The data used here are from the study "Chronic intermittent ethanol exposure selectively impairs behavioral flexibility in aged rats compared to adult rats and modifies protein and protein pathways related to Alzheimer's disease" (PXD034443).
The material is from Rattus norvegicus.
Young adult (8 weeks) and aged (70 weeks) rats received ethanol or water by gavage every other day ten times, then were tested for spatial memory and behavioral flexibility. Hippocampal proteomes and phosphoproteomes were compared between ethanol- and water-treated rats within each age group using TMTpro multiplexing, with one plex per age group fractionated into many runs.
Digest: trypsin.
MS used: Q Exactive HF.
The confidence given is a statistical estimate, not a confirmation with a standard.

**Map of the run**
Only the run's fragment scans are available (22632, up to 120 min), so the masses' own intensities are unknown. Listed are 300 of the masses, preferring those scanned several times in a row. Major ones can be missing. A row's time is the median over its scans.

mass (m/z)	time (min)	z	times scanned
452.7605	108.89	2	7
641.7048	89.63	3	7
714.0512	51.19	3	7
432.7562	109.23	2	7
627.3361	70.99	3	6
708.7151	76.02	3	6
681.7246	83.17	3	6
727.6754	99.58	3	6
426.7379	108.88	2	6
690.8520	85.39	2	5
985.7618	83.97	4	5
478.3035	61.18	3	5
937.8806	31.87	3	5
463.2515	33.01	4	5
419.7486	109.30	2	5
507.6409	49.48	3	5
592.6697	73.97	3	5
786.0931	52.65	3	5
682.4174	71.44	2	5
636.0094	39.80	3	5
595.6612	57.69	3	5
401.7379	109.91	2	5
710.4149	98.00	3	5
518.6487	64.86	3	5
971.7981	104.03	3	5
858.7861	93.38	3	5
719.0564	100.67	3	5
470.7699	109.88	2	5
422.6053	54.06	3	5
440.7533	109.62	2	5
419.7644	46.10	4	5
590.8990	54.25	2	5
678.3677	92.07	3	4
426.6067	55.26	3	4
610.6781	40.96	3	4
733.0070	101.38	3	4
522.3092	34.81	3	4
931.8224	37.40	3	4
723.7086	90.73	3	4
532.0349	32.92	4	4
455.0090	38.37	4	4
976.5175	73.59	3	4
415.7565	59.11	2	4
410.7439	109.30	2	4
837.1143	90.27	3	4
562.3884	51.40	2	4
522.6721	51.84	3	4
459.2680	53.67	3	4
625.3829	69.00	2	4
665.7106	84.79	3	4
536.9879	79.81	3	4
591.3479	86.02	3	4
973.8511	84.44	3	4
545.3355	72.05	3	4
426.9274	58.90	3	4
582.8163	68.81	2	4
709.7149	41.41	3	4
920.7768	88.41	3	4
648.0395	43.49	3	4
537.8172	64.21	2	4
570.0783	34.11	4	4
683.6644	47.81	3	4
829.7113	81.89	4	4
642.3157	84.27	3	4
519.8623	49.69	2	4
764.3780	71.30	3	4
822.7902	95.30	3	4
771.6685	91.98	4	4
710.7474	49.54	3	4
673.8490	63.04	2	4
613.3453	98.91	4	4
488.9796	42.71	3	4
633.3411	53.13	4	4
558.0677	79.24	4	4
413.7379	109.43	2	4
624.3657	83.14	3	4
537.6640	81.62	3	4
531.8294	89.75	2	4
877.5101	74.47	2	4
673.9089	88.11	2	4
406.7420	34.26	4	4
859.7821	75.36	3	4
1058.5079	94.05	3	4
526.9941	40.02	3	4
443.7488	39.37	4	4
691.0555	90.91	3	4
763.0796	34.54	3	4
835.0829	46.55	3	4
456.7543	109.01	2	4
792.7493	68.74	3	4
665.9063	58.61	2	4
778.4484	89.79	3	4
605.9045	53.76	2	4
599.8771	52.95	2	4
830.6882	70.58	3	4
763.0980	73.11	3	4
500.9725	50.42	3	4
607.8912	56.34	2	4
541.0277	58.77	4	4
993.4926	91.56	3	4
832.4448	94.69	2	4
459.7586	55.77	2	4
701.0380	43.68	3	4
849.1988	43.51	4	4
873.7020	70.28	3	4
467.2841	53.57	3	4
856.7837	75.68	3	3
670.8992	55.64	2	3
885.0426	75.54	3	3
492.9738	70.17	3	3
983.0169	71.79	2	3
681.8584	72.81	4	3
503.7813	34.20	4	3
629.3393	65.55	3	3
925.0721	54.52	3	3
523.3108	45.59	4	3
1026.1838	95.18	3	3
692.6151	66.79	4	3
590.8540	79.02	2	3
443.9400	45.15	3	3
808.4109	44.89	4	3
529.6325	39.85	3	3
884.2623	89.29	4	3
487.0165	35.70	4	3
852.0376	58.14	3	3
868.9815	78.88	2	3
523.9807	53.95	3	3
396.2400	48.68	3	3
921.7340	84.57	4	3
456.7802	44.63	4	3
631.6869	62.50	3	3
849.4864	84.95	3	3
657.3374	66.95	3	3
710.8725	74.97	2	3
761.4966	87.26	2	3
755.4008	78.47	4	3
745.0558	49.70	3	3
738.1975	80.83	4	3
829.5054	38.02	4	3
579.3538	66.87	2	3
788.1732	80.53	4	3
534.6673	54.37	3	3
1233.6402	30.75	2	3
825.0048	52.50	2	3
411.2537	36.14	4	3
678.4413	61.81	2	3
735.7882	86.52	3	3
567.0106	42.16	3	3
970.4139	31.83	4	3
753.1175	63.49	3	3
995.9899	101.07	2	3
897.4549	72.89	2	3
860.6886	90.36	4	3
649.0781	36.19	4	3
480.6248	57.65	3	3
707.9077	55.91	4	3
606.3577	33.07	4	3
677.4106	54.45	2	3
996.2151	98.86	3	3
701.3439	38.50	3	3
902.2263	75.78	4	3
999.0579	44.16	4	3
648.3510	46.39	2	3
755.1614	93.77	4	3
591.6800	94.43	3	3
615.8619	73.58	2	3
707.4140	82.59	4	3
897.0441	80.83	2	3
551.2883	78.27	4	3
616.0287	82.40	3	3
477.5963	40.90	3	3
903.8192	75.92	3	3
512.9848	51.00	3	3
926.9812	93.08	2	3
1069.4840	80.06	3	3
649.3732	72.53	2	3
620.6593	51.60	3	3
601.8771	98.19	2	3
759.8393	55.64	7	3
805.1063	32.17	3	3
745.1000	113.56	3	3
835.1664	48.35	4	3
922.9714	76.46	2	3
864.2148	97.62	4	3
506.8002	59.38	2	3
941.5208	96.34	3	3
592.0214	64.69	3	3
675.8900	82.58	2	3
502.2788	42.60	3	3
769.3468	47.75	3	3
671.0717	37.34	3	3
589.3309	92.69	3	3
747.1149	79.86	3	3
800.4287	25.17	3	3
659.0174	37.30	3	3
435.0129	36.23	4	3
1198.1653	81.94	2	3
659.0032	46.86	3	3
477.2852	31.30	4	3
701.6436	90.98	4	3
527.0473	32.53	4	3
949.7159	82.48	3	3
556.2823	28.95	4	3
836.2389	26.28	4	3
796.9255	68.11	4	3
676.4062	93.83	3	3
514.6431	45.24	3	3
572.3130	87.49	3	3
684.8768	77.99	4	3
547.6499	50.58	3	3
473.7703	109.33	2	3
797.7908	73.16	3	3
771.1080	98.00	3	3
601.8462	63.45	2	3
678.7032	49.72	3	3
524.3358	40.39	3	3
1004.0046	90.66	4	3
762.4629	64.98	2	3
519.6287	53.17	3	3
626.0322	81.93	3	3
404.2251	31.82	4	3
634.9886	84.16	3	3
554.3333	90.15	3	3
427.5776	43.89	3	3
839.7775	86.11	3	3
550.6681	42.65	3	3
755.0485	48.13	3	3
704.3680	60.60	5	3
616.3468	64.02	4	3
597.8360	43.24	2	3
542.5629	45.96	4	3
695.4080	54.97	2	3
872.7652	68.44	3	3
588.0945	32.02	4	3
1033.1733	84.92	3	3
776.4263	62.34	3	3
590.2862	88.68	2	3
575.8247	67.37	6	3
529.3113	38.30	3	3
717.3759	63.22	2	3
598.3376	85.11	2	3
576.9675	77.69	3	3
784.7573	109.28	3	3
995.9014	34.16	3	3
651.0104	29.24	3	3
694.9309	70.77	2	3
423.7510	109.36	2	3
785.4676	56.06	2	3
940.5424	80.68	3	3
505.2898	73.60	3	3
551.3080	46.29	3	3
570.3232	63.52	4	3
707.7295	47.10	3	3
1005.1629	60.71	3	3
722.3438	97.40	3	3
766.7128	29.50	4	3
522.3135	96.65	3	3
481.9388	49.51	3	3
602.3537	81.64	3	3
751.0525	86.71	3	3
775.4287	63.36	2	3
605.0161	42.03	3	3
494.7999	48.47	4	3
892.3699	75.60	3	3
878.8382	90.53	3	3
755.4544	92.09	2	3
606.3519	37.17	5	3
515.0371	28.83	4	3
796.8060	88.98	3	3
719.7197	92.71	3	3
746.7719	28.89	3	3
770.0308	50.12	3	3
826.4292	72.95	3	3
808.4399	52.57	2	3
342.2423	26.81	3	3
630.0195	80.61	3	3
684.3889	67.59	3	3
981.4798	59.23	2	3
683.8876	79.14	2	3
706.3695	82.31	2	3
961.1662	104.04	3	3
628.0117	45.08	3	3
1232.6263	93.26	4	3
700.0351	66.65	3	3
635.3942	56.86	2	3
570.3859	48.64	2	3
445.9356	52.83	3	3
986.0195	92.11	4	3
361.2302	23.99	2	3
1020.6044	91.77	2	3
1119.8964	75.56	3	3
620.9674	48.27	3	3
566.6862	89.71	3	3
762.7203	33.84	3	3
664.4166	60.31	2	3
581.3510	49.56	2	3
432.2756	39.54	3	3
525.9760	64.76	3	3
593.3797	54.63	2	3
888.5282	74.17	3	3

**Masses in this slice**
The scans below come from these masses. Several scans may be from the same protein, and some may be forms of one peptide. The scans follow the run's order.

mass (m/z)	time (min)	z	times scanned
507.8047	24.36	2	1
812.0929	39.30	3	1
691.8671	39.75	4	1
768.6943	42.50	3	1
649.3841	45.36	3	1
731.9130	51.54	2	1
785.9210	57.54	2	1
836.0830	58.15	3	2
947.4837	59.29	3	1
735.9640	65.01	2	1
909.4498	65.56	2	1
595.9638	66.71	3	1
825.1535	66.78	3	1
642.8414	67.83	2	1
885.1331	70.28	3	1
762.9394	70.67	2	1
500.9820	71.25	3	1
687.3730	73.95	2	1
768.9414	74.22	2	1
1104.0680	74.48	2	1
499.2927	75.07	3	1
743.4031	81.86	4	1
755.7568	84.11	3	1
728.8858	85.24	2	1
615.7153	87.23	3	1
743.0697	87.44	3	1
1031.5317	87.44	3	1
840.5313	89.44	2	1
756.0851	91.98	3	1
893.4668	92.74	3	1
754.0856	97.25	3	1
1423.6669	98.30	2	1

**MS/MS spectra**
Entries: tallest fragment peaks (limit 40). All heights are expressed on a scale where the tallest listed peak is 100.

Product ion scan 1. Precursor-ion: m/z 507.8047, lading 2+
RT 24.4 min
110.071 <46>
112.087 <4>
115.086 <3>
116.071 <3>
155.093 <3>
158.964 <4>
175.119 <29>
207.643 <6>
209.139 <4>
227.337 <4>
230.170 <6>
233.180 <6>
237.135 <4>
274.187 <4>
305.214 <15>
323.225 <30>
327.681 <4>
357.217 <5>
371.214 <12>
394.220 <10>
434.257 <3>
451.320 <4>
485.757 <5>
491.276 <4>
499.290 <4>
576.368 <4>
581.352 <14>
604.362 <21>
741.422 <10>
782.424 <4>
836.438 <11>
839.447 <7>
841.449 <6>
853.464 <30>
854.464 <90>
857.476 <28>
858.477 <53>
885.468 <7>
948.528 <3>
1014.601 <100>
ID: (tmtpro)-NPPAGVR (45%)
Peak assignments: 1014.60 is prec+, 175.12 is y1+, 305.21 is whole tag, 741.42 is b5+, 499.29 is y5+, 112.09 is imm. R-NH3, 274.19 is y2+

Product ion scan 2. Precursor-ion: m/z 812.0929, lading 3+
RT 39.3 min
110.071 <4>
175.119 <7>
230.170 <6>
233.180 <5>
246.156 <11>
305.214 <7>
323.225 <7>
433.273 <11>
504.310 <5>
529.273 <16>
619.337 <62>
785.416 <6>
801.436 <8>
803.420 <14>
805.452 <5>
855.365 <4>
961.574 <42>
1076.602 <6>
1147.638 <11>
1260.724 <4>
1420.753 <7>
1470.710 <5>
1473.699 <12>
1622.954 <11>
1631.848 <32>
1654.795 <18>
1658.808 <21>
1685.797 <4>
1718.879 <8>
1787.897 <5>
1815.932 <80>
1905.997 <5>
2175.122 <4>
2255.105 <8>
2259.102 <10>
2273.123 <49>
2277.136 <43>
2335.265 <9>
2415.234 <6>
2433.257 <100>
ID: (tmtpro)-QADPSPNC(cam)LADK(tmtpro)PGEAR (99%)
Peak assignments: 1815.93 is y14+, 619.34 is b3+, 961.57 is y6+, 1631.85 is y12+, 529.27 is y5+, 803.42 is b5+, 1473.70 is b11+, 433.27 is b1+, 1147.64 is y8+, 246.16 is y2+, 1718.88 is y13+, 175.12 is y1+, 305.21 is whole tag, 1420.75 is y10+, 1076.60 is y7+, 785.42 is b5-H2O+, 504.31 is b2+, 1906.00 is b12+, 1260.72 is y9+

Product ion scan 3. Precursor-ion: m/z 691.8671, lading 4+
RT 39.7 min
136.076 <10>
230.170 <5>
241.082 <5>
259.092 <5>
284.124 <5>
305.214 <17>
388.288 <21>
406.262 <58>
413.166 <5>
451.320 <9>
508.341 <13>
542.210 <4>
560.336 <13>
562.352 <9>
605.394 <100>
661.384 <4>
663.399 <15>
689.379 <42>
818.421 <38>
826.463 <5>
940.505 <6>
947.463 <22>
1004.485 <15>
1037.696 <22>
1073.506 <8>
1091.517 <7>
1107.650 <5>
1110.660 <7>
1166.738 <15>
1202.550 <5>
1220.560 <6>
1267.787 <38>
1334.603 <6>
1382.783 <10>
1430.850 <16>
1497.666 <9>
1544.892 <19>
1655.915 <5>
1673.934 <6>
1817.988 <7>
ID: (tmtpro)-TPGEEEGSENYTEK(tmtpro)PGK(tmtpro) (99%)
Peak assignments: 605.39 is y3+, 406.26 is b1+, 689.38 is b4+, 818.42 is b5+, 1267.79 is y6+, 947.46 is b6+, 1037.70 is y4+, 1544.89 is y8+, 305.21 is whole tag, 1430.85 is y7+, 1166.74 is y5+, 663.40 is internal TEK(tmtpro), 1004.49 is b7+, 560.34 is b3+, 508.34 is y2+, 136.08 is imm. Y, 562.35 is internal EK(tmtpro), 1497.67 is b11+, 451.32 is y1+, 1073.51 is b8-H2O+, 1817.99 is y11+, 1091.52 is b8+, 1673.93 is y9+, 1334.60 is b10+, 1220.56 is b9+, 284.12 is internal PGE, 413.17 is internal PGEE, 826.46 is internal YTEK(tmtpro), 259.09 is internal EE, 241.08 is internal EE-H2O, 1655.92 is y9-H2O+, 1202.55 is b9-H2O+, 661.38 is a4+, 542.21 is internal PGEEE

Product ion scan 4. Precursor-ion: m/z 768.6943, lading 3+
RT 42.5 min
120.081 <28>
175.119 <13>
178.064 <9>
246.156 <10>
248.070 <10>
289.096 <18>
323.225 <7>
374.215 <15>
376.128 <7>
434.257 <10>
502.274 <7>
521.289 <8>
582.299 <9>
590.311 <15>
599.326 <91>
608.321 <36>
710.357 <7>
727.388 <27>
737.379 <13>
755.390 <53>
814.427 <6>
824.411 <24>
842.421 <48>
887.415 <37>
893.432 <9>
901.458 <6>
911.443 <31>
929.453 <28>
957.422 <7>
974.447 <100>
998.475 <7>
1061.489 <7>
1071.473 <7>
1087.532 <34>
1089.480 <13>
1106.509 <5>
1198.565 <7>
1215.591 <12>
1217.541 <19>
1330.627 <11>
ID: (tmtpro)-ESSFSSC(cam)QLSC(cam)QPQGAAR (99%)
Peak assignments: 974.45 is y9+, 599.33 is y6+, 755.39 is b4+, 842.42 is b5+, 887.42 is y8+, 608.32 is b3+, 1087.53 is y10+, 911.44 is b6-H2O+, 929.45 is b6+, 120.08 is imm. F, 727.39 is y7+, 824.41 is b5-H2O+, 1217.54 is b8+, 289.10 is internal C(cam)Q, 590.31 is b3-H2O+, 374.22 is y4+, 175.12 is y1+, 1089.48 is b7+, 737.38 is b4-H2O+, 1215.59 is y11+, 1330.63 is b9+, 434.26 is b1+, 246.16 is y2+, 248.07 is internal SC(cam), 582.30 is y6-NH3+, 521.29 is b2+, 710.36 is y7-NH3+, 1071.47 is b7-H2O+, 502.27 is y5+, 376.13 is internal SC(cam)Q, 1061.49 is a7+, 957.42 is y9-NH3+, 1198.57 is y11-NH3+, 814.43 is a5+, 901.46 is a6+

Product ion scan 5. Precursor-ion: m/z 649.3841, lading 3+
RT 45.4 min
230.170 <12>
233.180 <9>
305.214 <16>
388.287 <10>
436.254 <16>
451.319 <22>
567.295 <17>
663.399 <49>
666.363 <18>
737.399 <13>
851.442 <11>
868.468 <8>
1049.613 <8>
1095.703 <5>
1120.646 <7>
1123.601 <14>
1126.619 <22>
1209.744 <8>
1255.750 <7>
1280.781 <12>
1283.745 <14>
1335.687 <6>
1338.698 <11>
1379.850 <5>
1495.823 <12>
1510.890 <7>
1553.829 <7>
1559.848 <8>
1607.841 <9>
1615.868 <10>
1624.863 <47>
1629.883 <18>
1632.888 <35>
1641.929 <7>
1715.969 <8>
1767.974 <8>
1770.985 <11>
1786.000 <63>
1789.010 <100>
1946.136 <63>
ID: (tmtpro)-MMVANK(tmtpro)PDK(tmtpro) (99%)
Peak assignments: 1946.14 is prec+, 663.40 is y3+, 451.32 is y1+, 666.36 is b3+, 567.30 is b2+, 305.21 is whole tag, 436.25 is b1+, 1283.75 is b6+, 737.40 is b4+, 1495.82 is b8+, 1280.78 is y6+, 851.44 is b5+, 1209.74 is y5+, 1510.89 is y8+, 1255.75 is a6+, 1095.70 is y4+, 1379.85 is y7+

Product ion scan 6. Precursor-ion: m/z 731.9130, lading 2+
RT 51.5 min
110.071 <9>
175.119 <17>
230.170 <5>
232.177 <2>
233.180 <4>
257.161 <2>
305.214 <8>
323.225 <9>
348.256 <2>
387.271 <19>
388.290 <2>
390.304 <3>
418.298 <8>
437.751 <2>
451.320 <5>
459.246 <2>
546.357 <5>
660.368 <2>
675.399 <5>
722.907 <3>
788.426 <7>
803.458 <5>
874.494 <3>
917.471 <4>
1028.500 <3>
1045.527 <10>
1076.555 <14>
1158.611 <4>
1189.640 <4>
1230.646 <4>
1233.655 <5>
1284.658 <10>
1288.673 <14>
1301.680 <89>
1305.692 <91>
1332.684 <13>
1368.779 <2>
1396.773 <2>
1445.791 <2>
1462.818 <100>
ID: (tmtpro)-LQEQASDLVR (99%)
Peak assignments: 1462.82 is prec+, 387.27 is y3+, 175.12 is y1+, 1076.56 is b7+, 1045.53 is y9+, 418.30 is b1+, 305.21 is whole tag, 788.43 is y7+, 675.40 is b3+, 546.36 is b2+, 803.46 is b4+, 917.47 is y8+, 1189.64 is b8+, 874.49 is b5+, 390.30 is a1+, 1028.50 is y9-NH3+, 722.91 is prec-H2O++, 660.37 is y6+, 257.16 is y2-NH3+

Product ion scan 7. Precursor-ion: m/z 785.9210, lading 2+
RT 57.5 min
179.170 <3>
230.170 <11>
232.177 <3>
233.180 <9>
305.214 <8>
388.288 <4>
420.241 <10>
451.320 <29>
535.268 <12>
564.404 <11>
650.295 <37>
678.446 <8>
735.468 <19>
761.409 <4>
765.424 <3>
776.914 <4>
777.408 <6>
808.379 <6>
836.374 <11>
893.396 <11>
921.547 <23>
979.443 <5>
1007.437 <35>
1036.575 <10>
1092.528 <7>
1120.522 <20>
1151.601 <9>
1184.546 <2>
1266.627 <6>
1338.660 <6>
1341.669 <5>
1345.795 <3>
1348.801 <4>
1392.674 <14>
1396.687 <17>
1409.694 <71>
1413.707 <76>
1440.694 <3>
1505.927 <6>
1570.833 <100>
ID: (tmtpro)-DDDWGNIK(tmtpro) (99%)
Peak assignments: 1570.83 is prec+, 650.30 is b3+, 1007.44 is b6+, 451.32 is y1+, 921.55 is y5+, 1120.52 is b7+, 735.47 is y4+, 535.27 is b2+, 836.37 is b4+, 893.40 is b5+, 564.40 is y2+, 420.24 is b1+, 1036.58 is y6+, 1151.60 is y7+, 305.21 is whole tag, 678.45 is y3+, 1092.53 is a7+, 808.38 is a4+, 777.41 is prec-NH3++, 979.44 is a6+, 776.91 is prec-H2O++

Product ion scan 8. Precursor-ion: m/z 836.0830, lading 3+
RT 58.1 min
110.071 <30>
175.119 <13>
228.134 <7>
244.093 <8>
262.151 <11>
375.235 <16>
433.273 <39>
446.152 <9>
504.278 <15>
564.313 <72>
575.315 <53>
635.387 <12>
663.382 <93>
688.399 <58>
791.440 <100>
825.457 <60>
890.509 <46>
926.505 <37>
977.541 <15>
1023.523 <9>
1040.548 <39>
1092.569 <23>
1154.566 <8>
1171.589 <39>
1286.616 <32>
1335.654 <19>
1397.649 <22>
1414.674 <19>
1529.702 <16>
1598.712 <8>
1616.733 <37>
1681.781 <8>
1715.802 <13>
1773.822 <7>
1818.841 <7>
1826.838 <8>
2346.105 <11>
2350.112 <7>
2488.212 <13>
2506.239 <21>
ID: (tmtpro)-QMVQVSDQDMNTHLAEISR (99%)
Peak assignments: 791.44 is b4+, 663.38 is b3+, 564.31 is b2+, 825.46 is y7+, 688.40 is y6+, 575.32 is y5+, 890.51 is b5+, 1040.55 is y9+, 1171.59 is y10+, 433.27 is b1+, 926.51 is y8+, 1616.73 is y14+, 1286.62 is y11+, 110.07 is imm. H, 1092.57 is b7+, 1397.65 is y12-NH3+, 2506.24 is prec+, 1414.67 is y12+, 1335.65 is b9+, 1529.70 is y13+, 375.24 is y3+, 504.28 is y4+, 977.54 is b6+, 1715.80 is y15+, 175.12 is y1+, 635.39 is a3+, 262.15 is y2+, 446.15 is internal SDQD, 1023.52 is y9-NH3+, 1598.71 is y14-H2O+, 1826.84 is y16-NH3+, 1681.78 is b12+, 1154.57 is y10-NH3+, 244.09 is internal DQ, 228.13 is internal VQ, 1818.84 is b13+

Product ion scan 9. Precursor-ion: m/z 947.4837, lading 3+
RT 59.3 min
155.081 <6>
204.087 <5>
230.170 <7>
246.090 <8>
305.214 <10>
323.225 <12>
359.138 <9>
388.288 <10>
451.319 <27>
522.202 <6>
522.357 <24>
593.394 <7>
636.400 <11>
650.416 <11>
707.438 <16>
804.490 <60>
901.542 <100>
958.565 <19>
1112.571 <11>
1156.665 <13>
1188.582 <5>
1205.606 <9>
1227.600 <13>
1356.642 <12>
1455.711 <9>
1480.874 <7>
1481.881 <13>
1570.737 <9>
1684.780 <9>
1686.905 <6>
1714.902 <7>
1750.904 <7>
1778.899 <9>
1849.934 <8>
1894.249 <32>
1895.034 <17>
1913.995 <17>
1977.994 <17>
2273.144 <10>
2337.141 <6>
ID: (ac)-AMNYSAK(tmtpro)DEVDGGPTGPPGGAAK(tmtpro) (99%)
Peak assignments: 901.54 is y7+, 804.49 is y6+, 451.32 is y1+, 522.36 is y2+, 958.57 is y8+, 707.44 is y5+, 1156.67 is y10+, 1227.60 is b8+, 1356.64 is b9+, 1112.57 is b7+, 650.42 is y4+, 305.21 is whole tag, 359.14 is b3+, 1570.74 is b11+, 1684.78 is b13+, 1455.71 is b10+, 246.09 is internal MN, 593.39 is y3+, 522.20 is b4+, 155.08 is internal GP

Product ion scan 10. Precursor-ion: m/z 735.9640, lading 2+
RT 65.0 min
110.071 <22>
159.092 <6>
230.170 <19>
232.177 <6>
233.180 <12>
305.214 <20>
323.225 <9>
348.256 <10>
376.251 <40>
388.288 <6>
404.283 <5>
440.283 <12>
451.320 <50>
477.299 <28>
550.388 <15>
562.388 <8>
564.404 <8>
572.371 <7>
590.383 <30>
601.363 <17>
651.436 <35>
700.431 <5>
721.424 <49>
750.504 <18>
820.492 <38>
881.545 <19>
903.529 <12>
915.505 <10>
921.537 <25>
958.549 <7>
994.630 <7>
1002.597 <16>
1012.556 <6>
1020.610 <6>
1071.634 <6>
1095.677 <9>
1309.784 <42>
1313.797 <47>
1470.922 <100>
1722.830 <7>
ID: (tmtpro)-ATIMVTVK(tmtpro) (99%)
Peak assignments: 1470.92 is prec+, 451.32 is y1+, 721.42 is b4+, 376.25 is b1+, 820.49 is b5+, 651.44 is y3+, 590.38 is b3+, 477.30 is b2+, 921.54 is b6+, 305.21 is whole tag, 881.55 is y5+, 750.50 is y4+, 1002.60 is b7-H2O+, 550.39 is y2+, 903.53 is b6-H2O+, 348.26 is a1+, 1095.68 is y7+, 562.39 is a3+, 572.37 is b3-H2O+, 994.63 is y6+, 1020.61 is b7+

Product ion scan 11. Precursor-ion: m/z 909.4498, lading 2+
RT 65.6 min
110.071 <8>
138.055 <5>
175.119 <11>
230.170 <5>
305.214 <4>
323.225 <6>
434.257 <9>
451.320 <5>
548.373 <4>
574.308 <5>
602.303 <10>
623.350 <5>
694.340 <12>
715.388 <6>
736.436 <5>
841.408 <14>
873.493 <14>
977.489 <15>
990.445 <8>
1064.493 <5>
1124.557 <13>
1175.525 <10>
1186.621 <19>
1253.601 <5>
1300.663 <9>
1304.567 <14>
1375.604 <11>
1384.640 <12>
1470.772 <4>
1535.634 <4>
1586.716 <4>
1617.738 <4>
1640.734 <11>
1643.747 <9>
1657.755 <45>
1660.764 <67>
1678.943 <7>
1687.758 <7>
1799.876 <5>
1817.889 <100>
ID: (tmtpro)-EMEFPSSLTSTER (90%)
Peak assignments: 1817.89 is prec+, 977.49 is y9+, 841.41 is b4+, 1124.56 is y10+, 1384.64 is y12+, 694.34 is b3+, 175.12 is y1+, 434.26 is b1+, 1253.60 is y11+, 305.21 is whole tag

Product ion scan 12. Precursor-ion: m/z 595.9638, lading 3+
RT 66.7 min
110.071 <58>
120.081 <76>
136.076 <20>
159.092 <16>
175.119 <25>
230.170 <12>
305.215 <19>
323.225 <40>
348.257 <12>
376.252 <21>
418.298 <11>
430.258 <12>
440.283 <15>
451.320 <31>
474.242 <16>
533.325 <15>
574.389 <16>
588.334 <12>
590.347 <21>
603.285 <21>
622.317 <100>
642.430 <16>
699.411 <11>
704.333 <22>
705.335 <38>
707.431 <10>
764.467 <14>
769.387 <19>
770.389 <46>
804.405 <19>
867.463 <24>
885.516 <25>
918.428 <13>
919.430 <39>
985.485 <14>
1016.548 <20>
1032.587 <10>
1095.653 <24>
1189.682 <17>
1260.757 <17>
ID: (tmtpro)-AMDFVDVTENNAR (99%)
Peak assignments: 622.32 is b3+, 120.08 is imm. F, 175.12 is y1+, 704.33 is y6+, 603.29 is y5+, 376.25 is b1+, 305.22 is whole tag, 769.39 is b4+, 474.24 is y4+, 918.43 is y8+, 348.26 is a1+

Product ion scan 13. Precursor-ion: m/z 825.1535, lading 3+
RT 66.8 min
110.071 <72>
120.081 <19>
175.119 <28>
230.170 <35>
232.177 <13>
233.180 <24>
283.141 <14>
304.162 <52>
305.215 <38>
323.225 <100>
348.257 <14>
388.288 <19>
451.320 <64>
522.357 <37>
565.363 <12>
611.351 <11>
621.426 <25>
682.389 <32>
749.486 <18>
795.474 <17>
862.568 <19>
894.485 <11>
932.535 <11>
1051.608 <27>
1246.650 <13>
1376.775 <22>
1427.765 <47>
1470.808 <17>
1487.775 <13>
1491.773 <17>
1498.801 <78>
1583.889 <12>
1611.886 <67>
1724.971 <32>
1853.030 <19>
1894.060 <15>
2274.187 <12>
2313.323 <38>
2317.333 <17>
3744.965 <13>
ID: (tmtpro)-LK(tmtpro)C(cam)EC(cam)QALLQVAK(tmtpro) (99%)
Peak assignments: 1498.80 is b7+, 1611.89 is b8+, 451.32 is y1+, 1427.77 is b6+, 305.22 is whole tag, 522.36 is y2+, 1724.97 is b9+, 621.43 is y3+, 862.57 is y5+, 1853.03 is b10+, 749.49 is y4+, 1470.81 is a7+, 1583.89 is a8+

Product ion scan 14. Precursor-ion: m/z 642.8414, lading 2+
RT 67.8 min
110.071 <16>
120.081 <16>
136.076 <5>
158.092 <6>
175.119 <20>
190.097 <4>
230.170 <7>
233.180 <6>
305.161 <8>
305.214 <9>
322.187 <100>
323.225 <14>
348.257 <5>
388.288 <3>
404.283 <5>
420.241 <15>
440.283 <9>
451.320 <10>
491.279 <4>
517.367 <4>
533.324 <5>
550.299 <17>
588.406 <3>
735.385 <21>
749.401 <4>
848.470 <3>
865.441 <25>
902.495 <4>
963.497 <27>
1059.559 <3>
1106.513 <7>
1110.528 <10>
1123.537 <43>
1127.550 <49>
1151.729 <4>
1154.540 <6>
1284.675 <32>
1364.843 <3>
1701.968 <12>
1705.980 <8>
ID: (tmtpro)-DLSDLDFR (99%)
Peak assignments: 322.19 is y2+, 1284.68 is prec+, 963.50 is b6+, 865.44 is y7+, 735.39 is b4+, 175.12 is y1+, 550.30 is y4+, 120.08 is imm. F, 420.24 is b1+, 305.21 is whole tag, 305.16 is y2-NH3+, 158.09 is y1-NH3+, 533.32 is b2+, 848.47 is b5+

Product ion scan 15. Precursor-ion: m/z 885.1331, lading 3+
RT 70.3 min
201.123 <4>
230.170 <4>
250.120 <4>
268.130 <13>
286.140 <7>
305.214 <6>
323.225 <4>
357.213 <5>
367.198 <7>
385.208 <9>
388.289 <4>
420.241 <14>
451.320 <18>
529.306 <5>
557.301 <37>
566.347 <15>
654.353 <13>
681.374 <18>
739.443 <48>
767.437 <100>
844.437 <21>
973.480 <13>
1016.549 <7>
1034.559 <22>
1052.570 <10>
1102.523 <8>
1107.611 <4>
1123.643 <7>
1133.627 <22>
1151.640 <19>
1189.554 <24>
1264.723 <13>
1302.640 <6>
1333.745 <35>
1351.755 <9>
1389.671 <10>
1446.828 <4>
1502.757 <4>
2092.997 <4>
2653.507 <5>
ID: (tmtpro)-DHPIPSTVISISEEYDDK(tmtpro) (99%)
Peak assignments: 767.44 is b4+, 739.44 is a4+, 557.30 is b2+, 1333.75 is b10-H2O+, 1189.55 is y7+, 1133.63 is b8-H2O+, 1034.56 is b7-H2O+, 844.44 is y4+, 1151.64 is b8+, 681.37 is y3+, 451.32 is y1+, 566.35 is y2+, 420.24 is b1+, 654.35 is b3+, 1264.72 is b9+, 973.48 is y5+, 268.13 is internal PST-H2O, 1389.67 is y9+, 1052.57 is b7+, 1351.76 is b10+, 385.21 is internal PSTV, 1102.52 is y6+, 1123.64 is a8+, 286.14 is internal PST, 305.21 is whole tag, 1302.64 is y8+, 529.31 is a2+, 1502.76 is y10+, 1446.83 is b11-H2O+, 201.12 is internal TV

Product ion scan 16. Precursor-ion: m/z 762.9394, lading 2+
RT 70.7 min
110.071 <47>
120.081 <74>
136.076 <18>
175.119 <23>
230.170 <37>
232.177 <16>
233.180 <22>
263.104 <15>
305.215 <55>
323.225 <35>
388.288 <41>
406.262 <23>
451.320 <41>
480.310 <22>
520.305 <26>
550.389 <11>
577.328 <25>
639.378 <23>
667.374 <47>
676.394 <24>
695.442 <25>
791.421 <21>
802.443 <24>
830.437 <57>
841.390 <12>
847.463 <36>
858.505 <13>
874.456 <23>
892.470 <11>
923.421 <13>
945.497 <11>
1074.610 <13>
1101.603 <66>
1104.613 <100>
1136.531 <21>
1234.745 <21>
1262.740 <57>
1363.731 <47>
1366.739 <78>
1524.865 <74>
ID: (tmtpro)-TNFYK(tmtpro)PF (95%)
Peak assignments: 120.08 is imm. F, 1524.87 is prec+, 1262.74 is b5+, 830.44 is b4+, 305.22 is whole tag, 667.37 is b3+, 520.31 is b2+, 695.44 is y3+, 802.44 is a4+, 639.38 is a3+, 406.26 is b1+, 1234.75 is a5+, 136.08 is imm. Y, 858.51 is y4+

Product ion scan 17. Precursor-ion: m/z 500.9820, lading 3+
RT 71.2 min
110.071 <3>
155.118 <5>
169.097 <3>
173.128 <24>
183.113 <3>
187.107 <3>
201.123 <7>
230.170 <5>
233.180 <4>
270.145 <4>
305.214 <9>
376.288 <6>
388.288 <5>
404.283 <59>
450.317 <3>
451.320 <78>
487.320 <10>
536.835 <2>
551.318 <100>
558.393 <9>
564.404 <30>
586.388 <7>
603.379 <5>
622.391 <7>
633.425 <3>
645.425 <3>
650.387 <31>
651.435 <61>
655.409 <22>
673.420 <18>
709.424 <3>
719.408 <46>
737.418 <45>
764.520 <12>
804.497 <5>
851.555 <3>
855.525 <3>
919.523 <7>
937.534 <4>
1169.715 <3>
ID: (tmtpro)-VM(ox)VSISLK(tmtpro) (99%)
Peak assignments: 551.32 is b2+, 451.32 is y1+, 651.44 is y3+, 404.28 is b1+, 719.41 is b4-H2O+, 737.42 is b4+, 650.39 is b3+, 564.40 is y2+, 173.13 is internal SI-CO, 673.42 is b4-CH4SO+, 764.52 is y4+, 487.32 is b2-CH4SO+, 305.21 is whole tag, 586.39 is b3-CH4SO+, 201.12 is internal SI, 919.52 is b6-H2O+, 622.39 is a3+, 376.29 is a1+, 937.53 is b6+, 633.43 is y3-H2O+, 709.42 is a4+, 169.10 is internal VS-H2O, 183.11 is internal SI-H2O, 187.11 is internal VS, 851.56 is y5+

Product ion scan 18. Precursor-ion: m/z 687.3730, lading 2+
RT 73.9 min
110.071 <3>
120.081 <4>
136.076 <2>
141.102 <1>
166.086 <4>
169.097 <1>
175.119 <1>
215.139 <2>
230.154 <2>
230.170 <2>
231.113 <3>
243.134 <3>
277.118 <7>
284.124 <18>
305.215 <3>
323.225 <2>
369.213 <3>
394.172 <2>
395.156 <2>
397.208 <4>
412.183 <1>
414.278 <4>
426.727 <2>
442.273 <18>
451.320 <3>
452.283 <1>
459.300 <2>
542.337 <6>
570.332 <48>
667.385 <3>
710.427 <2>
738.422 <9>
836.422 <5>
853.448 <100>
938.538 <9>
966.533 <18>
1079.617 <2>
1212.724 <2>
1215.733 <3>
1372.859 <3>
ID: (tmtpro)-HQPADLLEF (99%)
Peak assignments: 853.45 is b5+, 570.33 is b2+, 966.53 is b6+, 284.12 is internal PAD, 442.27 is b1+, 738.42 is b4+, 938.54 is a6+, 277.12 is y2-H2O+, 542.34 is a2+, 836.42 is b5-NH3+, 120.08 is imm. F, 397.21 is internal PADL, 166.09 is y1+, 414.28 is a1+, 667.39 is b3+, 110.07 is imm. H, 305.22 is whole tag, 243.13 is internal LE, 710.43 is a4+, 215.14 is internal LE-CO, 1079.62 is b7+, 169.10 is internal PA, 412.18 is internal QPAD, 141.10 is internal PA-CO

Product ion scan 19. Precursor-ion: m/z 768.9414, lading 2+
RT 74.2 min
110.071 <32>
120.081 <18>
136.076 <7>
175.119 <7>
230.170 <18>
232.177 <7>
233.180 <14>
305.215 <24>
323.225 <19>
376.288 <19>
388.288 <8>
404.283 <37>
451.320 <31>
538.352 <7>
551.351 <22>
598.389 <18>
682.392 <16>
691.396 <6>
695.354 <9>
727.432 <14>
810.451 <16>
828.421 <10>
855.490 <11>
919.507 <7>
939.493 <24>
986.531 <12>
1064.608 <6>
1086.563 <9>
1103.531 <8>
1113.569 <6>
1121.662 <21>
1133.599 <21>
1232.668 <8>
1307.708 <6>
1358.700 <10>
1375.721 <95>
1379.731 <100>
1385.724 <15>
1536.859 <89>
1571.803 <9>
ID: (tmtpro)-VFMQEFK(tmtpro) (99%)
Peak assignments: 404.28 is b1+, 451.32 is y1+, 305.22 is whole tag, 939.49 is b5+, 551.35 is b2+, 1133.60 is y6+, 376.29 is a1+, 120.08 is imm. F, 598.39 is y2+, 810.45 is b4+, 682.39 is b3+, 727.43 is y3+, 986.53 is y5+, 855.49 is y4+, 1086.56 is b6+

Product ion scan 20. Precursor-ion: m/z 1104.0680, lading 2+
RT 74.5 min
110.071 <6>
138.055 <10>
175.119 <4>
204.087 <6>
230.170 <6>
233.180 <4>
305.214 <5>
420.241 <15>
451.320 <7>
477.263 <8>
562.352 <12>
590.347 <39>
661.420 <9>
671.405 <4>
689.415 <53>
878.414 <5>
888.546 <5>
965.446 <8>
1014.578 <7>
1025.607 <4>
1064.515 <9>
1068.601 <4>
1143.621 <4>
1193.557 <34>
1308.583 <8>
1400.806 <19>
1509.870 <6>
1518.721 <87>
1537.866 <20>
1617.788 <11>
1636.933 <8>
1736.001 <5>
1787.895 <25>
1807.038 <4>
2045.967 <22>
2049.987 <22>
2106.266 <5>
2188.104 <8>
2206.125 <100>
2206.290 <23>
ID: (tmtpro)-DGLVPLDEVSGC(cam)GTLQSR (99%)
Peak assignments: 1518.72 is y14+, 689.42 is b4+, 590.35 is b3+, 1193.56 is y11+, 1787.90 is y17+, 420.24 is b1+, 562.35 is a3+, 1617.79 is y15+, 661.42 is a4+, 1064.52 is y10+, 965.45 is y9+, 477.26 is b2+, 1308.58 is y12+, 1014.58 is b7+, 305.21 is whole tag, 878.41 is y8+, 671.41 is b4-H2O+, 175.12 is y1+, 1143.62 is b8+

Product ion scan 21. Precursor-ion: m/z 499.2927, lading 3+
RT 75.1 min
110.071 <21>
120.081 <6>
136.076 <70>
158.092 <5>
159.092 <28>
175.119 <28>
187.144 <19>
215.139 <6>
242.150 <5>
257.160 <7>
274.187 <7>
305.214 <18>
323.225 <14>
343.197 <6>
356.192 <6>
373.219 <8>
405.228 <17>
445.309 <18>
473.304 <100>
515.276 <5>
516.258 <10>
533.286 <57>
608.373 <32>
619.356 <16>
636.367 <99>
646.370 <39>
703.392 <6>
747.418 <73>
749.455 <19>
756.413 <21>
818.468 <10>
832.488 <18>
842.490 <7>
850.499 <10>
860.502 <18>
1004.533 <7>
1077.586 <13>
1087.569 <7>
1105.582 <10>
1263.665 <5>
ID: (tmtpro)-PAYLTIQMVR (99%)
Peak assignments: 473.30 is b2+, 636.37 is b3+, 747.42 is y6+, 136.08 is imm. Y, 533.29 is y4+, 646.37 is y5+, 608.37 is a3+, 175.12 is y1+, 749.46 is b4+, 187.14 is internal LT-CO, 832.49 is b5-H2O+, 305.21 is whole tag, 860.50 is y7+, 445.31 is a2+, 405.23 is y3+, 1077.59 is y9-NH3+, 850.50 is b5+, 516.26 is y4-NH3+, 257.16 is y2-NH3+, 274.19 is y2+, 842.49 is y7-H2O+, 343.20 is internal TIQ, 215.14 is internal LT, 515.28 is y4-H2O+, 242.15 is internal IQ, 158.09 is y1-NH3+

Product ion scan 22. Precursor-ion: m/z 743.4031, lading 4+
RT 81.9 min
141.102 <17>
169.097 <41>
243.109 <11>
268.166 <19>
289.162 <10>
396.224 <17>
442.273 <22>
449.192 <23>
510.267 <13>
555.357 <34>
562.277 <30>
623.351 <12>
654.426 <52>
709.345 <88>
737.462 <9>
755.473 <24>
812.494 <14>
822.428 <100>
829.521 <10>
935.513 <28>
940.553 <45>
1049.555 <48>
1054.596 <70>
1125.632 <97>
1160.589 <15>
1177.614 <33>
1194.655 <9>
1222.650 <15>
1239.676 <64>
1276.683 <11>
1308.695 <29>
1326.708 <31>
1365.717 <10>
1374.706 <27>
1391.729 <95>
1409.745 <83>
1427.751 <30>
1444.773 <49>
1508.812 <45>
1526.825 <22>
ID: (tmtpro)-HLVTGQNANSTVPAVQNLLFLC(cam)GGR (99%)
Peak assignments: 822.43 is y7+, 1125.63 is b8+, 709.35 is y6+, 1409.75 is b11-H2O+, 1054.60 is b7+, 1239.68 is b9+, 654.43 is b3+, 1444.77 is y13+, 1049.56 is y9+, 940.55 is b6+, 1508.81 is b12-H2O+, 169.10 is internal PA, 555.36 is b2+, 1177.61 is y10+, 1326.71 is b10+, 1427.75 is b11+, 562.28 is y5+, 1308.70 is b10-H2O+, 935.51 is y8+, 755.47 is b4+, 449.19 is y4+, 1526.83 is b12+, 442.27 is b1+, 268.17 is internal VPA, 141.10 is internal PA-CO, 396.22 is internal PAVQ, 1160.59 is y10-NH3+, 1222.65 is b9-NH3+, 812.49 is b5+, 510.27 is internal PAVQN, 623.35 is internal PAVQNL, 243.11 is internal QN, 1276.68 is y11+, 289.16 is y3+, 737.46 is b4-H2O+

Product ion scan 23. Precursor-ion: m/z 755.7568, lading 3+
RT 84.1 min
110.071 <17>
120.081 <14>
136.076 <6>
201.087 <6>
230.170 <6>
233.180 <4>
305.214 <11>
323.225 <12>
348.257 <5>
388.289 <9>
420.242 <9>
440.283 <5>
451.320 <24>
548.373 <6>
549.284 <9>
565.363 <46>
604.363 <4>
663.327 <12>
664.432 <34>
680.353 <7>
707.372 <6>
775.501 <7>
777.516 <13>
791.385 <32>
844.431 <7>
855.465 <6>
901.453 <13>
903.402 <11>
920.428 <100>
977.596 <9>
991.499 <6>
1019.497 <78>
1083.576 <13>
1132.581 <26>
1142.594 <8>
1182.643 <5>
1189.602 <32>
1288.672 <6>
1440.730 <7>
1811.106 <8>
ID: (tmtpro)-N(deam)ENQEVIGVAELVNK(tmtpro) (99%)
Peak assignments: 920.43 is b5+, 1019.50 is b6+, 565.36 is y2+, 664.43 is y3+, 1189.60 is b8+, 791.39 is b4+, 1132.58 is b7+, 451.32 is y1+, 777.52 is y4+, 663.33 is b3+, 903.40 is b5-NH3+, 305.21 is whole tag, 977.60 is y6+, 549.28 is b2+, 420.24 is b1+, 1288.67 is b9+, 201.09 is internal AE, 991.50 is a6+

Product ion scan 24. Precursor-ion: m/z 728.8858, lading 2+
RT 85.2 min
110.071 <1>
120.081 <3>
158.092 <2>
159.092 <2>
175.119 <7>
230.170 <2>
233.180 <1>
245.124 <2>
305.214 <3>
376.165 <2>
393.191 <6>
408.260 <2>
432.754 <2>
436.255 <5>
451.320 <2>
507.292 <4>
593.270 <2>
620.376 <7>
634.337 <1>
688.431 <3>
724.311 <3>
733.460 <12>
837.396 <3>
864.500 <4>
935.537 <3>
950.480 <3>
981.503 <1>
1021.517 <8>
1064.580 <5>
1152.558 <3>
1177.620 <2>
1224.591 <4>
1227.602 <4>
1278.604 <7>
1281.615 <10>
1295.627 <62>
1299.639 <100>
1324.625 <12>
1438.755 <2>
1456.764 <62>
ID: (tmtpro)-MALLMAEMSR (99%)
Peak assignments: 1456.76 is prec+, 733.46 is b4+, 1021.52 is y9+, 620.38 is b3+, 175.12 is y1+, 393.19 is y3+, 436.26 is b1+, 1064.58 is b7+, 864.50 is b5+, 507.29 is b2+, 950.48 is y8+, 837.40 is y7+, 935.54 is b6+, 724.31 is y6+, 305.21 is whole tag, 1177.62 is b8-H2O+, 408.26 is a1+, 245.12 is y2-NH3+, 593.27 is y5+, 158.09 is y1-NH3+, 376.17 is y3-NH3+

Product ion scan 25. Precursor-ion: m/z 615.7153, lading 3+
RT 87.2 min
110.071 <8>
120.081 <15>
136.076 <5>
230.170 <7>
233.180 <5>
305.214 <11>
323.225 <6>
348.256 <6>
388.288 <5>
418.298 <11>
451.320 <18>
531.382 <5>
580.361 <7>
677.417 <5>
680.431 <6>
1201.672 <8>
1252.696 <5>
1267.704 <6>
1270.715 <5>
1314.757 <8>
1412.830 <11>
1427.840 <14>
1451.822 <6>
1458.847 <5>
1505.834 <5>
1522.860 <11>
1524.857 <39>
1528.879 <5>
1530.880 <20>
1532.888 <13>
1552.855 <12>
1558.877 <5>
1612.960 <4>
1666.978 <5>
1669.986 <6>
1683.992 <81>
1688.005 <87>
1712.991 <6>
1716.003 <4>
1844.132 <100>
ID: (tmtpro)-IIISSAELLQK(tmtpro) with a sodium ion in place of a proton (+21.982 Da) (unlocalised) (35%)
Peak assignments: 451.32 is y1+, 1427.84 is y10+, 418.30 is b1+, 305.21 is whole tag, 1314.76 is y9+, 1201.67 is y8+, 531.38 is b2+

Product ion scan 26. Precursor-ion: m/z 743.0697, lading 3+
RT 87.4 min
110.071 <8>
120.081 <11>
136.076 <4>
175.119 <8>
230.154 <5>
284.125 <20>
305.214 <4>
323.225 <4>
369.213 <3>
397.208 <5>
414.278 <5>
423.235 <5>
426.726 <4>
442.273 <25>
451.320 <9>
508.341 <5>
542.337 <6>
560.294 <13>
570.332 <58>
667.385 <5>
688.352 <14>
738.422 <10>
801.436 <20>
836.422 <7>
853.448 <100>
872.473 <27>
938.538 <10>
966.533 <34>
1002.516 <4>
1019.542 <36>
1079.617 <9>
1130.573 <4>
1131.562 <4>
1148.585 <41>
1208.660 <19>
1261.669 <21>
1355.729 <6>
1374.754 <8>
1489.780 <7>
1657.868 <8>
Compared with scan 18, this peptide measures about 853.46 Da heavier. The peaks in common include scan 18's b1+, b2+, b3+, b4+, b5+, b6+ and b7+. Shifted by that mass: that scan's y1+ to 1019.54 (y8+ here).
ID: (tmtpro)-HQPADLLEFALQHFTR (99%)
Peak assignments: 853.45 is b5+, 570.33 is b2+, 1148.59 is y9+, 1019.54 is y8+, 966.53 is b6+, 872.47 is y7+, 442.27 is b1+, 1261.67 is y10+, 801.44 is y6+, 284.13 is internal PAD, 1208.66 is b8+, 688.35 is y5+, 560.29 is y4+, 120.08 is imm. F, 938.54 is a6+, 738.42 is b4+, 1079.62 is b7+, 1657.87 is y14+, 175.12 is y1+, 110.07 is imm. H, 1374.75 is y11+, 1489.78 is y12+, 836.42 is b5-NH3+, 542.34 is a2+, 1355.73 is b9+, 423.24 is y3+, 414.28 is a1+, 397.21 is internal PADL, 667.39 is b3+, 305.21 is whole tag, 1130.57 is y9-H2O+, 1131.56 is y9-NH3+, 1002.52 is y8-NH3+

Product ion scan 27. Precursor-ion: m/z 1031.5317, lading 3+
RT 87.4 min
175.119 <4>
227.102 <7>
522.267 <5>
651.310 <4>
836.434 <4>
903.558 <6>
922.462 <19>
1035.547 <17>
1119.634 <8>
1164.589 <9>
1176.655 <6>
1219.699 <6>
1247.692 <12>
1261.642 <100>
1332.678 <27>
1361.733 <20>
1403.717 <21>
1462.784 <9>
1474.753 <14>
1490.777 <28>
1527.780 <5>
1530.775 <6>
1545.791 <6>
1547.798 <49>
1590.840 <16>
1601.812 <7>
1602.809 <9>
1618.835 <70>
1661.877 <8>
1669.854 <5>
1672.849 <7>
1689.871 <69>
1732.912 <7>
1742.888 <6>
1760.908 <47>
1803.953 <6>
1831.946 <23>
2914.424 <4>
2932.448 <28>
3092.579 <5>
ID: (tmtpro)-RLSLESEGANEGAAAAPELSALEEAFR (99%)
Peak assignments: 1261.64 is y11+, 1618.84 is b13+, 1689.87 is b14+, 1547.80 is b12+, 1760.91 is b15+, 1490.78 is b11+, 1332.68 is y12+, 1831.95 is b16+, 1403.72 is y13+, 1361.73 is b10+, 922.46 is y8+, 1035.55 is y9+, 1590.84 is a13+, 1474.75 is y14+, 1247.69 is b9+, 1462.78 is a11+, 1602.81 is y16+, 1164.59 is y10+, 1119.63 is b7+, 1661.88 is a14+, 227.10 is internal PE, 1672.85 is b14-NH3+, 1601.81 is b13-NH3+, 1732.91 is a15+, 1803.95 is a16+, 1176.66 is b8+, 1742.89 is b15-H2O+, 1545.79 is y15+, 903.56 is b5+, 1530.78 is b12-NH3+, 1219.70 is a9+, 3092.58 is prec+, 522.27 is y4+, 1527.78 is y15-H2O+, 836.43 is b14-H2O++, 175.12 is y1+, 651.31 is y5+

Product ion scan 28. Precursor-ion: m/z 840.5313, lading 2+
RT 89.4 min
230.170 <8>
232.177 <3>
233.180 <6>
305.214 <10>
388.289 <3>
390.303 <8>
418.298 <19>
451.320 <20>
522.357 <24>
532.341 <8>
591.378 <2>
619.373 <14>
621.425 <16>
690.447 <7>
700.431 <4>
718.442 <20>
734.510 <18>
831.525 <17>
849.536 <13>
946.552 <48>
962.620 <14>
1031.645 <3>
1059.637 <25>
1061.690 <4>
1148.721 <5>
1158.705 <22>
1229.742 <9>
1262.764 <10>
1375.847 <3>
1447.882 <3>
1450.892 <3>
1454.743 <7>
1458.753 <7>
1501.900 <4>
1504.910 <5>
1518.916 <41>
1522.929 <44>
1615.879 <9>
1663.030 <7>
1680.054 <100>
ID: (tmtpro)-INSVLDIVAK(tmtpro) (99%)
Peak assignments: 1680.05 is prec+, 946.55 is b6+, 1059.64 is b7+, 522.36 is y2+, 1158.71 is b8+, 451.32 is y1+, 718.44 is b4+, 418.30 is b1+, 734.51 is y4+, 831.53 is b5+, 621.43 is y3+, 962.62 is y6+, 619.37 is b3+, 849.54 is y5+, 305.21 is whole tag, 1262.76 is y9+, 1229.74 is b9+, 390.30 is a1+, 532.34 is b2+, 690.45 is a4+, 1148.72 is y8+, 700.43 is b4-H2O+, 1061.69 is y7+, 1031.65 is a7+, 591.38 is a3+

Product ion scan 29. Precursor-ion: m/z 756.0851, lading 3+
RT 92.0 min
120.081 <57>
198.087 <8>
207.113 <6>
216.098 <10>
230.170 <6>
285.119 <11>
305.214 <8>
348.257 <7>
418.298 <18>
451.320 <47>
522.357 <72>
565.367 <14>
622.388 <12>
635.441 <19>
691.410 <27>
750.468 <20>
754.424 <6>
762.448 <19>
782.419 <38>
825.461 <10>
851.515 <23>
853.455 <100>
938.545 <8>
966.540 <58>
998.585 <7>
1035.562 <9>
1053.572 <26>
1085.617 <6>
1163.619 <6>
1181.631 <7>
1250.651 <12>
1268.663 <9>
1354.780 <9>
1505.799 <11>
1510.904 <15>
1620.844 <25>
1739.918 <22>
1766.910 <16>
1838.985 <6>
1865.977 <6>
ID: (tmtpro)-LFGC(cam)AISQSFTDIAK(tmtpro) (99%)
Peak assignments: 853.46 is b5+, 522.36 is y2+, 966.54 is b6+, 120.08 is imm. F, 451.32 is y1+, 782.42 is b4+, 1053.57 is b7+, 851.52 is y5+, 750.47 is y4+, 635.44 is y3+, 418.30 is b1+, 565.37 is b2+, 622.39 is b3+, 1250.65 is b9-H2O+, 825.46 is a5+, 216.10 is internal SQ, 1035.56 is b7-H2O+, 1268.66 is b9+, 198.09 is internal SQ-H2O, 938.55 is a6+, 305.21 is whole tag, 1181.63 is b8+, 998.59 is y6+, 1163.62 is b8-H2O+, 1085.62 is y7+, 754.42 is a4+

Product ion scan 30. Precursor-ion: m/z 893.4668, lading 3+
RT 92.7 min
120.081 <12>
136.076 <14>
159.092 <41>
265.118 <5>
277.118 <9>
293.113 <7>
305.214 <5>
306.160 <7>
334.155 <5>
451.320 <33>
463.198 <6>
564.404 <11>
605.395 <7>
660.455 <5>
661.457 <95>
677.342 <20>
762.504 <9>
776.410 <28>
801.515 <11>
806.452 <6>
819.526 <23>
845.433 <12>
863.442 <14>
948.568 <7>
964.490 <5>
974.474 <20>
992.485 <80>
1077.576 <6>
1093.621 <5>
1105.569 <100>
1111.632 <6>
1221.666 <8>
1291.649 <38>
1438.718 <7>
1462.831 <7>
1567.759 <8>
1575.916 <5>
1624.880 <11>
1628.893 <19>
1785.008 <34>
ID: (tmtpro)-QEDVSEIWFEYEGTPLK(tmtpro) (99%)
Peak assignments: 1105.57 is b7+, 661.46 is y3+, 992.49 is b6+, 159.09 is imm. W, 1291.65 is b8+, 451.32 is y1+, 776.41 is b4+, 819.53 is y5+, 974.47 is b6-H2O+, 677.34 is b3+, 136.08 is imm. Y, 863.44 is b5+, 120.08 is imm. F, 845.43 is b5-H2O+, 801.52 is y5-H2O+, 564.40 is y2+, 277.12 is internal FE, 762.50 is y4+, 1567.76 is b10+, 293.11 is internal EY, 948.57 is y6+, 1438.72 is b9+, 306.16 is internal WF-CO, 463.20 is internal WFE, 1077.58 is a7+, 1111.63 is y7+, 265.12 is internal EY-CO, 334.16 is internal WF, 305.21 is whole tag, 1093.62 is y7-H2O+, 964.49 is a6+

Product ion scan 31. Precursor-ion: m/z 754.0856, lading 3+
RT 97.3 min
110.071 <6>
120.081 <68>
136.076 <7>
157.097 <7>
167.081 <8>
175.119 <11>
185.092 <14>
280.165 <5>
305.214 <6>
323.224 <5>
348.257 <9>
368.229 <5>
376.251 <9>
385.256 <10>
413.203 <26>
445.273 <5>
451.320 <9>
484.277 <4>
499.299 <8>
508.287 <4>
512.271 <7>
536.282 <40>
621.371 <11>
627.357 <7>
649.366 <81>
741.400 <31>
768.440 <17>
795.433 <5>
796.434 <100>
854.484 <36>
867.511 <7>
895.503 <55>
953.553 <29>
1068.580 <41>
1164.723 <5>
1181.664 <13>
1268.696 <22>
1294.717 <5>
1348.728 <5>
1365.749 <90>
ID: (tmtpro)-AC(cam)LFVPSIDVLNQNPLR (99%)
Peak assignments: 796.43 is b4+, 1365.75 is y12+, 649.37 is b3+, 120.08 is imm. F, 895.50 is b5+, 1068.58 is y9+, 536.28 is b2+, 854.48 is y7+, 741.40 is y6+, 953.55 is y8+, 413.20 is internal PSID, 1268.70 is y11+, 768.44 is a4+, 185.09 is internal PS, 1181.66 is y10+, 621.37 is a3+, 175.12 is y1+, 385.26 is y3+, 376.25 is b1+, 348.26 is a1+, 499.30 is y4+, 167.08 is internal PS-H2O, 157.10 is internal PS-CO, 867.51 is a5+, 627.36 is y5+, 512.27 is internal PSIDV, 305.21 is whole tag, 368.23 is y3-NH3+, 1348.73 is y12-NH3+, 508.29 is a2+

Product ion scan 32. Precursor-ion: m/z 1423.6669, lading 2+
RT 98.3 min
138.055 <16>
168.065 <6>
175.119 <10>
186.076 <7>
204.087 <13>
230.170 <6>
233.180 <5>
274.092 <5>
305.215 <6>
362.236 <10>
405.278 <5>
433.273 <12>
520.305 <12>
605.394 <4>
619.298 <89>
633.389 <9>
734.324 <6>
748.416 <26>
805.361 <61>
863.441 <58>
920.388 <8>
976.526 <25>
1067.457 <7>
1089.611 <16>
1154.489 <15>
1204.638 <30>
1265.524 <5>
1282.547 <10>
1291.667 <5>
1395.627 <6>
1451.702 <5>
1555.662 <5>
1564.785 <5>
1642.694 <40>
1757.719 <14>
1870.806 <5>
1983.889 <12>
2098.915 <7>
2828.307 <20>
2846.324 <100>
ID: (tmtpro)-GASLDDLIDSC(cam)IQSFDADGNLC(cam)R (99%)
Peak assignments: 2846.32 is prec+, 619.30 is y5+, 805.36 is y7+, 863.44 is b6+, 1642.69 is y14+, 1204.64 is b9+, 748.42 is b5+, 976.53 is b7+, 1089.61 is b8+, 1154.49 is y10+, 1757.72 is y15+, 433.27 is b2+, 1983.89 is y17+, 520.31 is b3+, 362.24 is b1+, 1282.55 is y11+, 175.12 is y1+, 633.39 is b4+, 920.39 is y8+, 2098.92 is y18+, 1067.46 is y9+, 1395.63 is y12+, 734.32 is y6+, 305.22 is whole tag, 1555.66 is y13+, 1870.81 is y16+, 1451.70 is b11+, 1265.52 is y11-NH3+, 405.28 is a2+, 1564.79 is b12+, 1291.67 is b10+, 605.39 is a4+

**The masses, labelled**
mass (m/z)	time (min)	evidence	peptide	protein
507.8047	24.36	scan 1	(tmtpro)-NPPAGVR (only a guess)	Ythdc2, if the peptide is right
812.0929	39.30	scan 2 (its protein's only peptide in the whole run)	(tmtpro)-QADPSPNC(cam)LADK(tmtpro)PGEAR	Kcnb2 (rests on one peptide)
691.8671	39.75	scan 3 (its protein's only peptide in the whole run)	(tmtpro)-TPGEEEGSENYTEK(tmtpro)PGK(tmtpro)	Clmn (rests on one peptide)
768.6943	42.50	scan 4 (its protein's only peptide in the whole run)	(tmtpro)-ESSFSSC(cam)QLSC(cam)QPQGAAR	Mrtfa (rests on one peptide)
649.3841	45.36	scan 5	(tmtpro)-MMVANK(tmtpro)PDK(tmtpro)	Snx2
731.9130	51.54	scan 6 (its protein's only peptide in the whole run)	(tmtpro)-LQEQASDLVR	Fam184a (rests on one peptide)
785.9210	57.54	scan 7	(tmtpro)-DDDWGNIK(tmtpro)	Usp14
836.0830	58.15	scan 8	(tmtpro)-QMVQVSDQDMNTHLAEISR	Plxnb2
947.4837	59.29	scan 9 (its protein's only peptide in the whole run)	(ac)-AMNYSAK(tmtpro)DEVDGGPTGPPGGAAK(tmtpro)	Tmem30a (rests on one peptide)
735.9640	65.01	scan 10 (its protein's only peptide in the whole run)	(tmtpro)-ATIMVTVK(tmtpro)	Atp6ap2 (rests on one peptide)
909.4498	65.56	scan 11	(tmtpro)-EMEFPSSLTSTER	Ythdc2
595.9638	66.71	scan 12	(tmtpro)-AMDFVDVTENNAR	Gatd1
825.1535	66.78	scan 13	(tmtpro)-LK(tmtpro)C(cam)EC(cam)QALLQVAK(tmtpro)	Pde2a
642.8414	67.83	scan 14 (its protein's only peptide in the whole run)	(tmtpro)-DLSDLDFR	Rbm6 (rests on one peptide)
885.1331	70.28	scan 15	(tmtpro)-DHPIPSTVISISEEYDDK(tmtpro)	Slc8a1
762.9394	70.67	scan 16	(tmtpro)-TNFYK(tmtpro)PF	Plxnb2
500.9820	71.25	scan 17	(tmtpro)-VM(ox)VSISLK(tmtpro)	Arpc2
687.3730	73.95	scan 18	(tmtpro)-HQPADLLEF	Prkar2b
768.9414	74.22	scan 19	(tmtpro)-VFMQEFK(tmtpro)	Arpc2
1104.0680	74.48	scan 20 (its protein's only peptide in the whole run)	(tmtpro)-DGLVPLDEVSGC(cam)GTLQSR	Sphk2 (rests on one peptide)
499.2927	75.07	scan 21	(tmtpro)-PAYLTIQMVR	Usp14
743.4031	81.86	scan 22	(tmtpro)-HLVTGQNANSTVPAVQNLLFLC(cam)GGR	Gatd1
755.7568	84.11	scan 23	(tmtpro)-N(deam)ENQEVIGVAELVNK(tmtpro)	Pde2a
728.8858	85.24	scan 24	(tmtpro)-MALLMAEMSR	Vcl
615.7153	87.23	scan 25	(tmtpro)-IIISSAELLQK(tmtpro), carrying a sodium ion in place of a proton (+21.982 Da) at an undetermined site (only a guess)	Rasgrp1, if the peptide is right
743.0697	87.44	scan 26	(tmtpro)-HQPADLLEFALQHFTR	Prkar2b
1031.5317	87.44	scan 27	(tmtpro)-RLSLESEGANEGAAAAPELSALEEAFR	Tppp
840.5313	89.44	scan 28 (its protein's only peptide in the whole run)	(tmtpro)-INSVLDIVAK(tmtpro)	Rftn2 (rests on one peptide)
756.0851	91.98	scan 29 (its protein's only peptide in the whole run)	(tmtpro)-LFGC(cam)AISQSFTDIAK(tmtpro)	Plpp3 (rests on one peptide)
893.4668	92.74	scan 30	(tmtpro)-QEDVSEIWFEYEGTPLK(tmtpro)	Atg5
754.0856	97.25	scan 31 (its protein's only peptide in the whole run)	(tmtpro)-AC(cam)LFVPSIDVLNQNPLR	Ext2 (rests on one peptide)
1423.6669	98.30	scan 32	(tmtpro)-GASLDDLIDSC(cam)IQSFDADGNLC(cam)R	Rasgrp1

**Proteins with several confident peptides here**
- Scans 7 and 21: 2 peptides of Ubiquitin carboxyl-terminal hydrolase (Usp14, Q5U2N2). These scans cover residues 55-62 and 321-330 of its 493 residues.
- Scans 8 and 16: 2 peptides of Plexin-B2 (Plxnb2, A6K7K6). These scans cover residues 341-347 and 1764-1782 of its 1841 residues.
- Scans 12 and 22: 2 peptides of Glutamine amidotransferase-like class 1 domain-containing protein 1 (Gatd1, M0R4Z8). These scans cover residues 114-126 and 259-283 of its 284 residues.
- Scans 13 and 23: 2 peptides of cGMP-dependent 3',5'-cyclic phosphodiesterase (Pde2a, Q01062). These scans cover residues 377-389 and 497-511 of its 928 residues.
- Scans 17 and 19: 2 peptides of Actin-related protein 2/3 complex subunit 2 (Arpc2, P85970). These scans cover residues 55-62 and 180-186 of its 300 residues.
- Scans 18 and 26: 2 peptides of cAMP-dependent protein kinase type II-beta regulatory subunit (Prkar2b, P12369). These scans cover residues 23-38 of its 416 residues.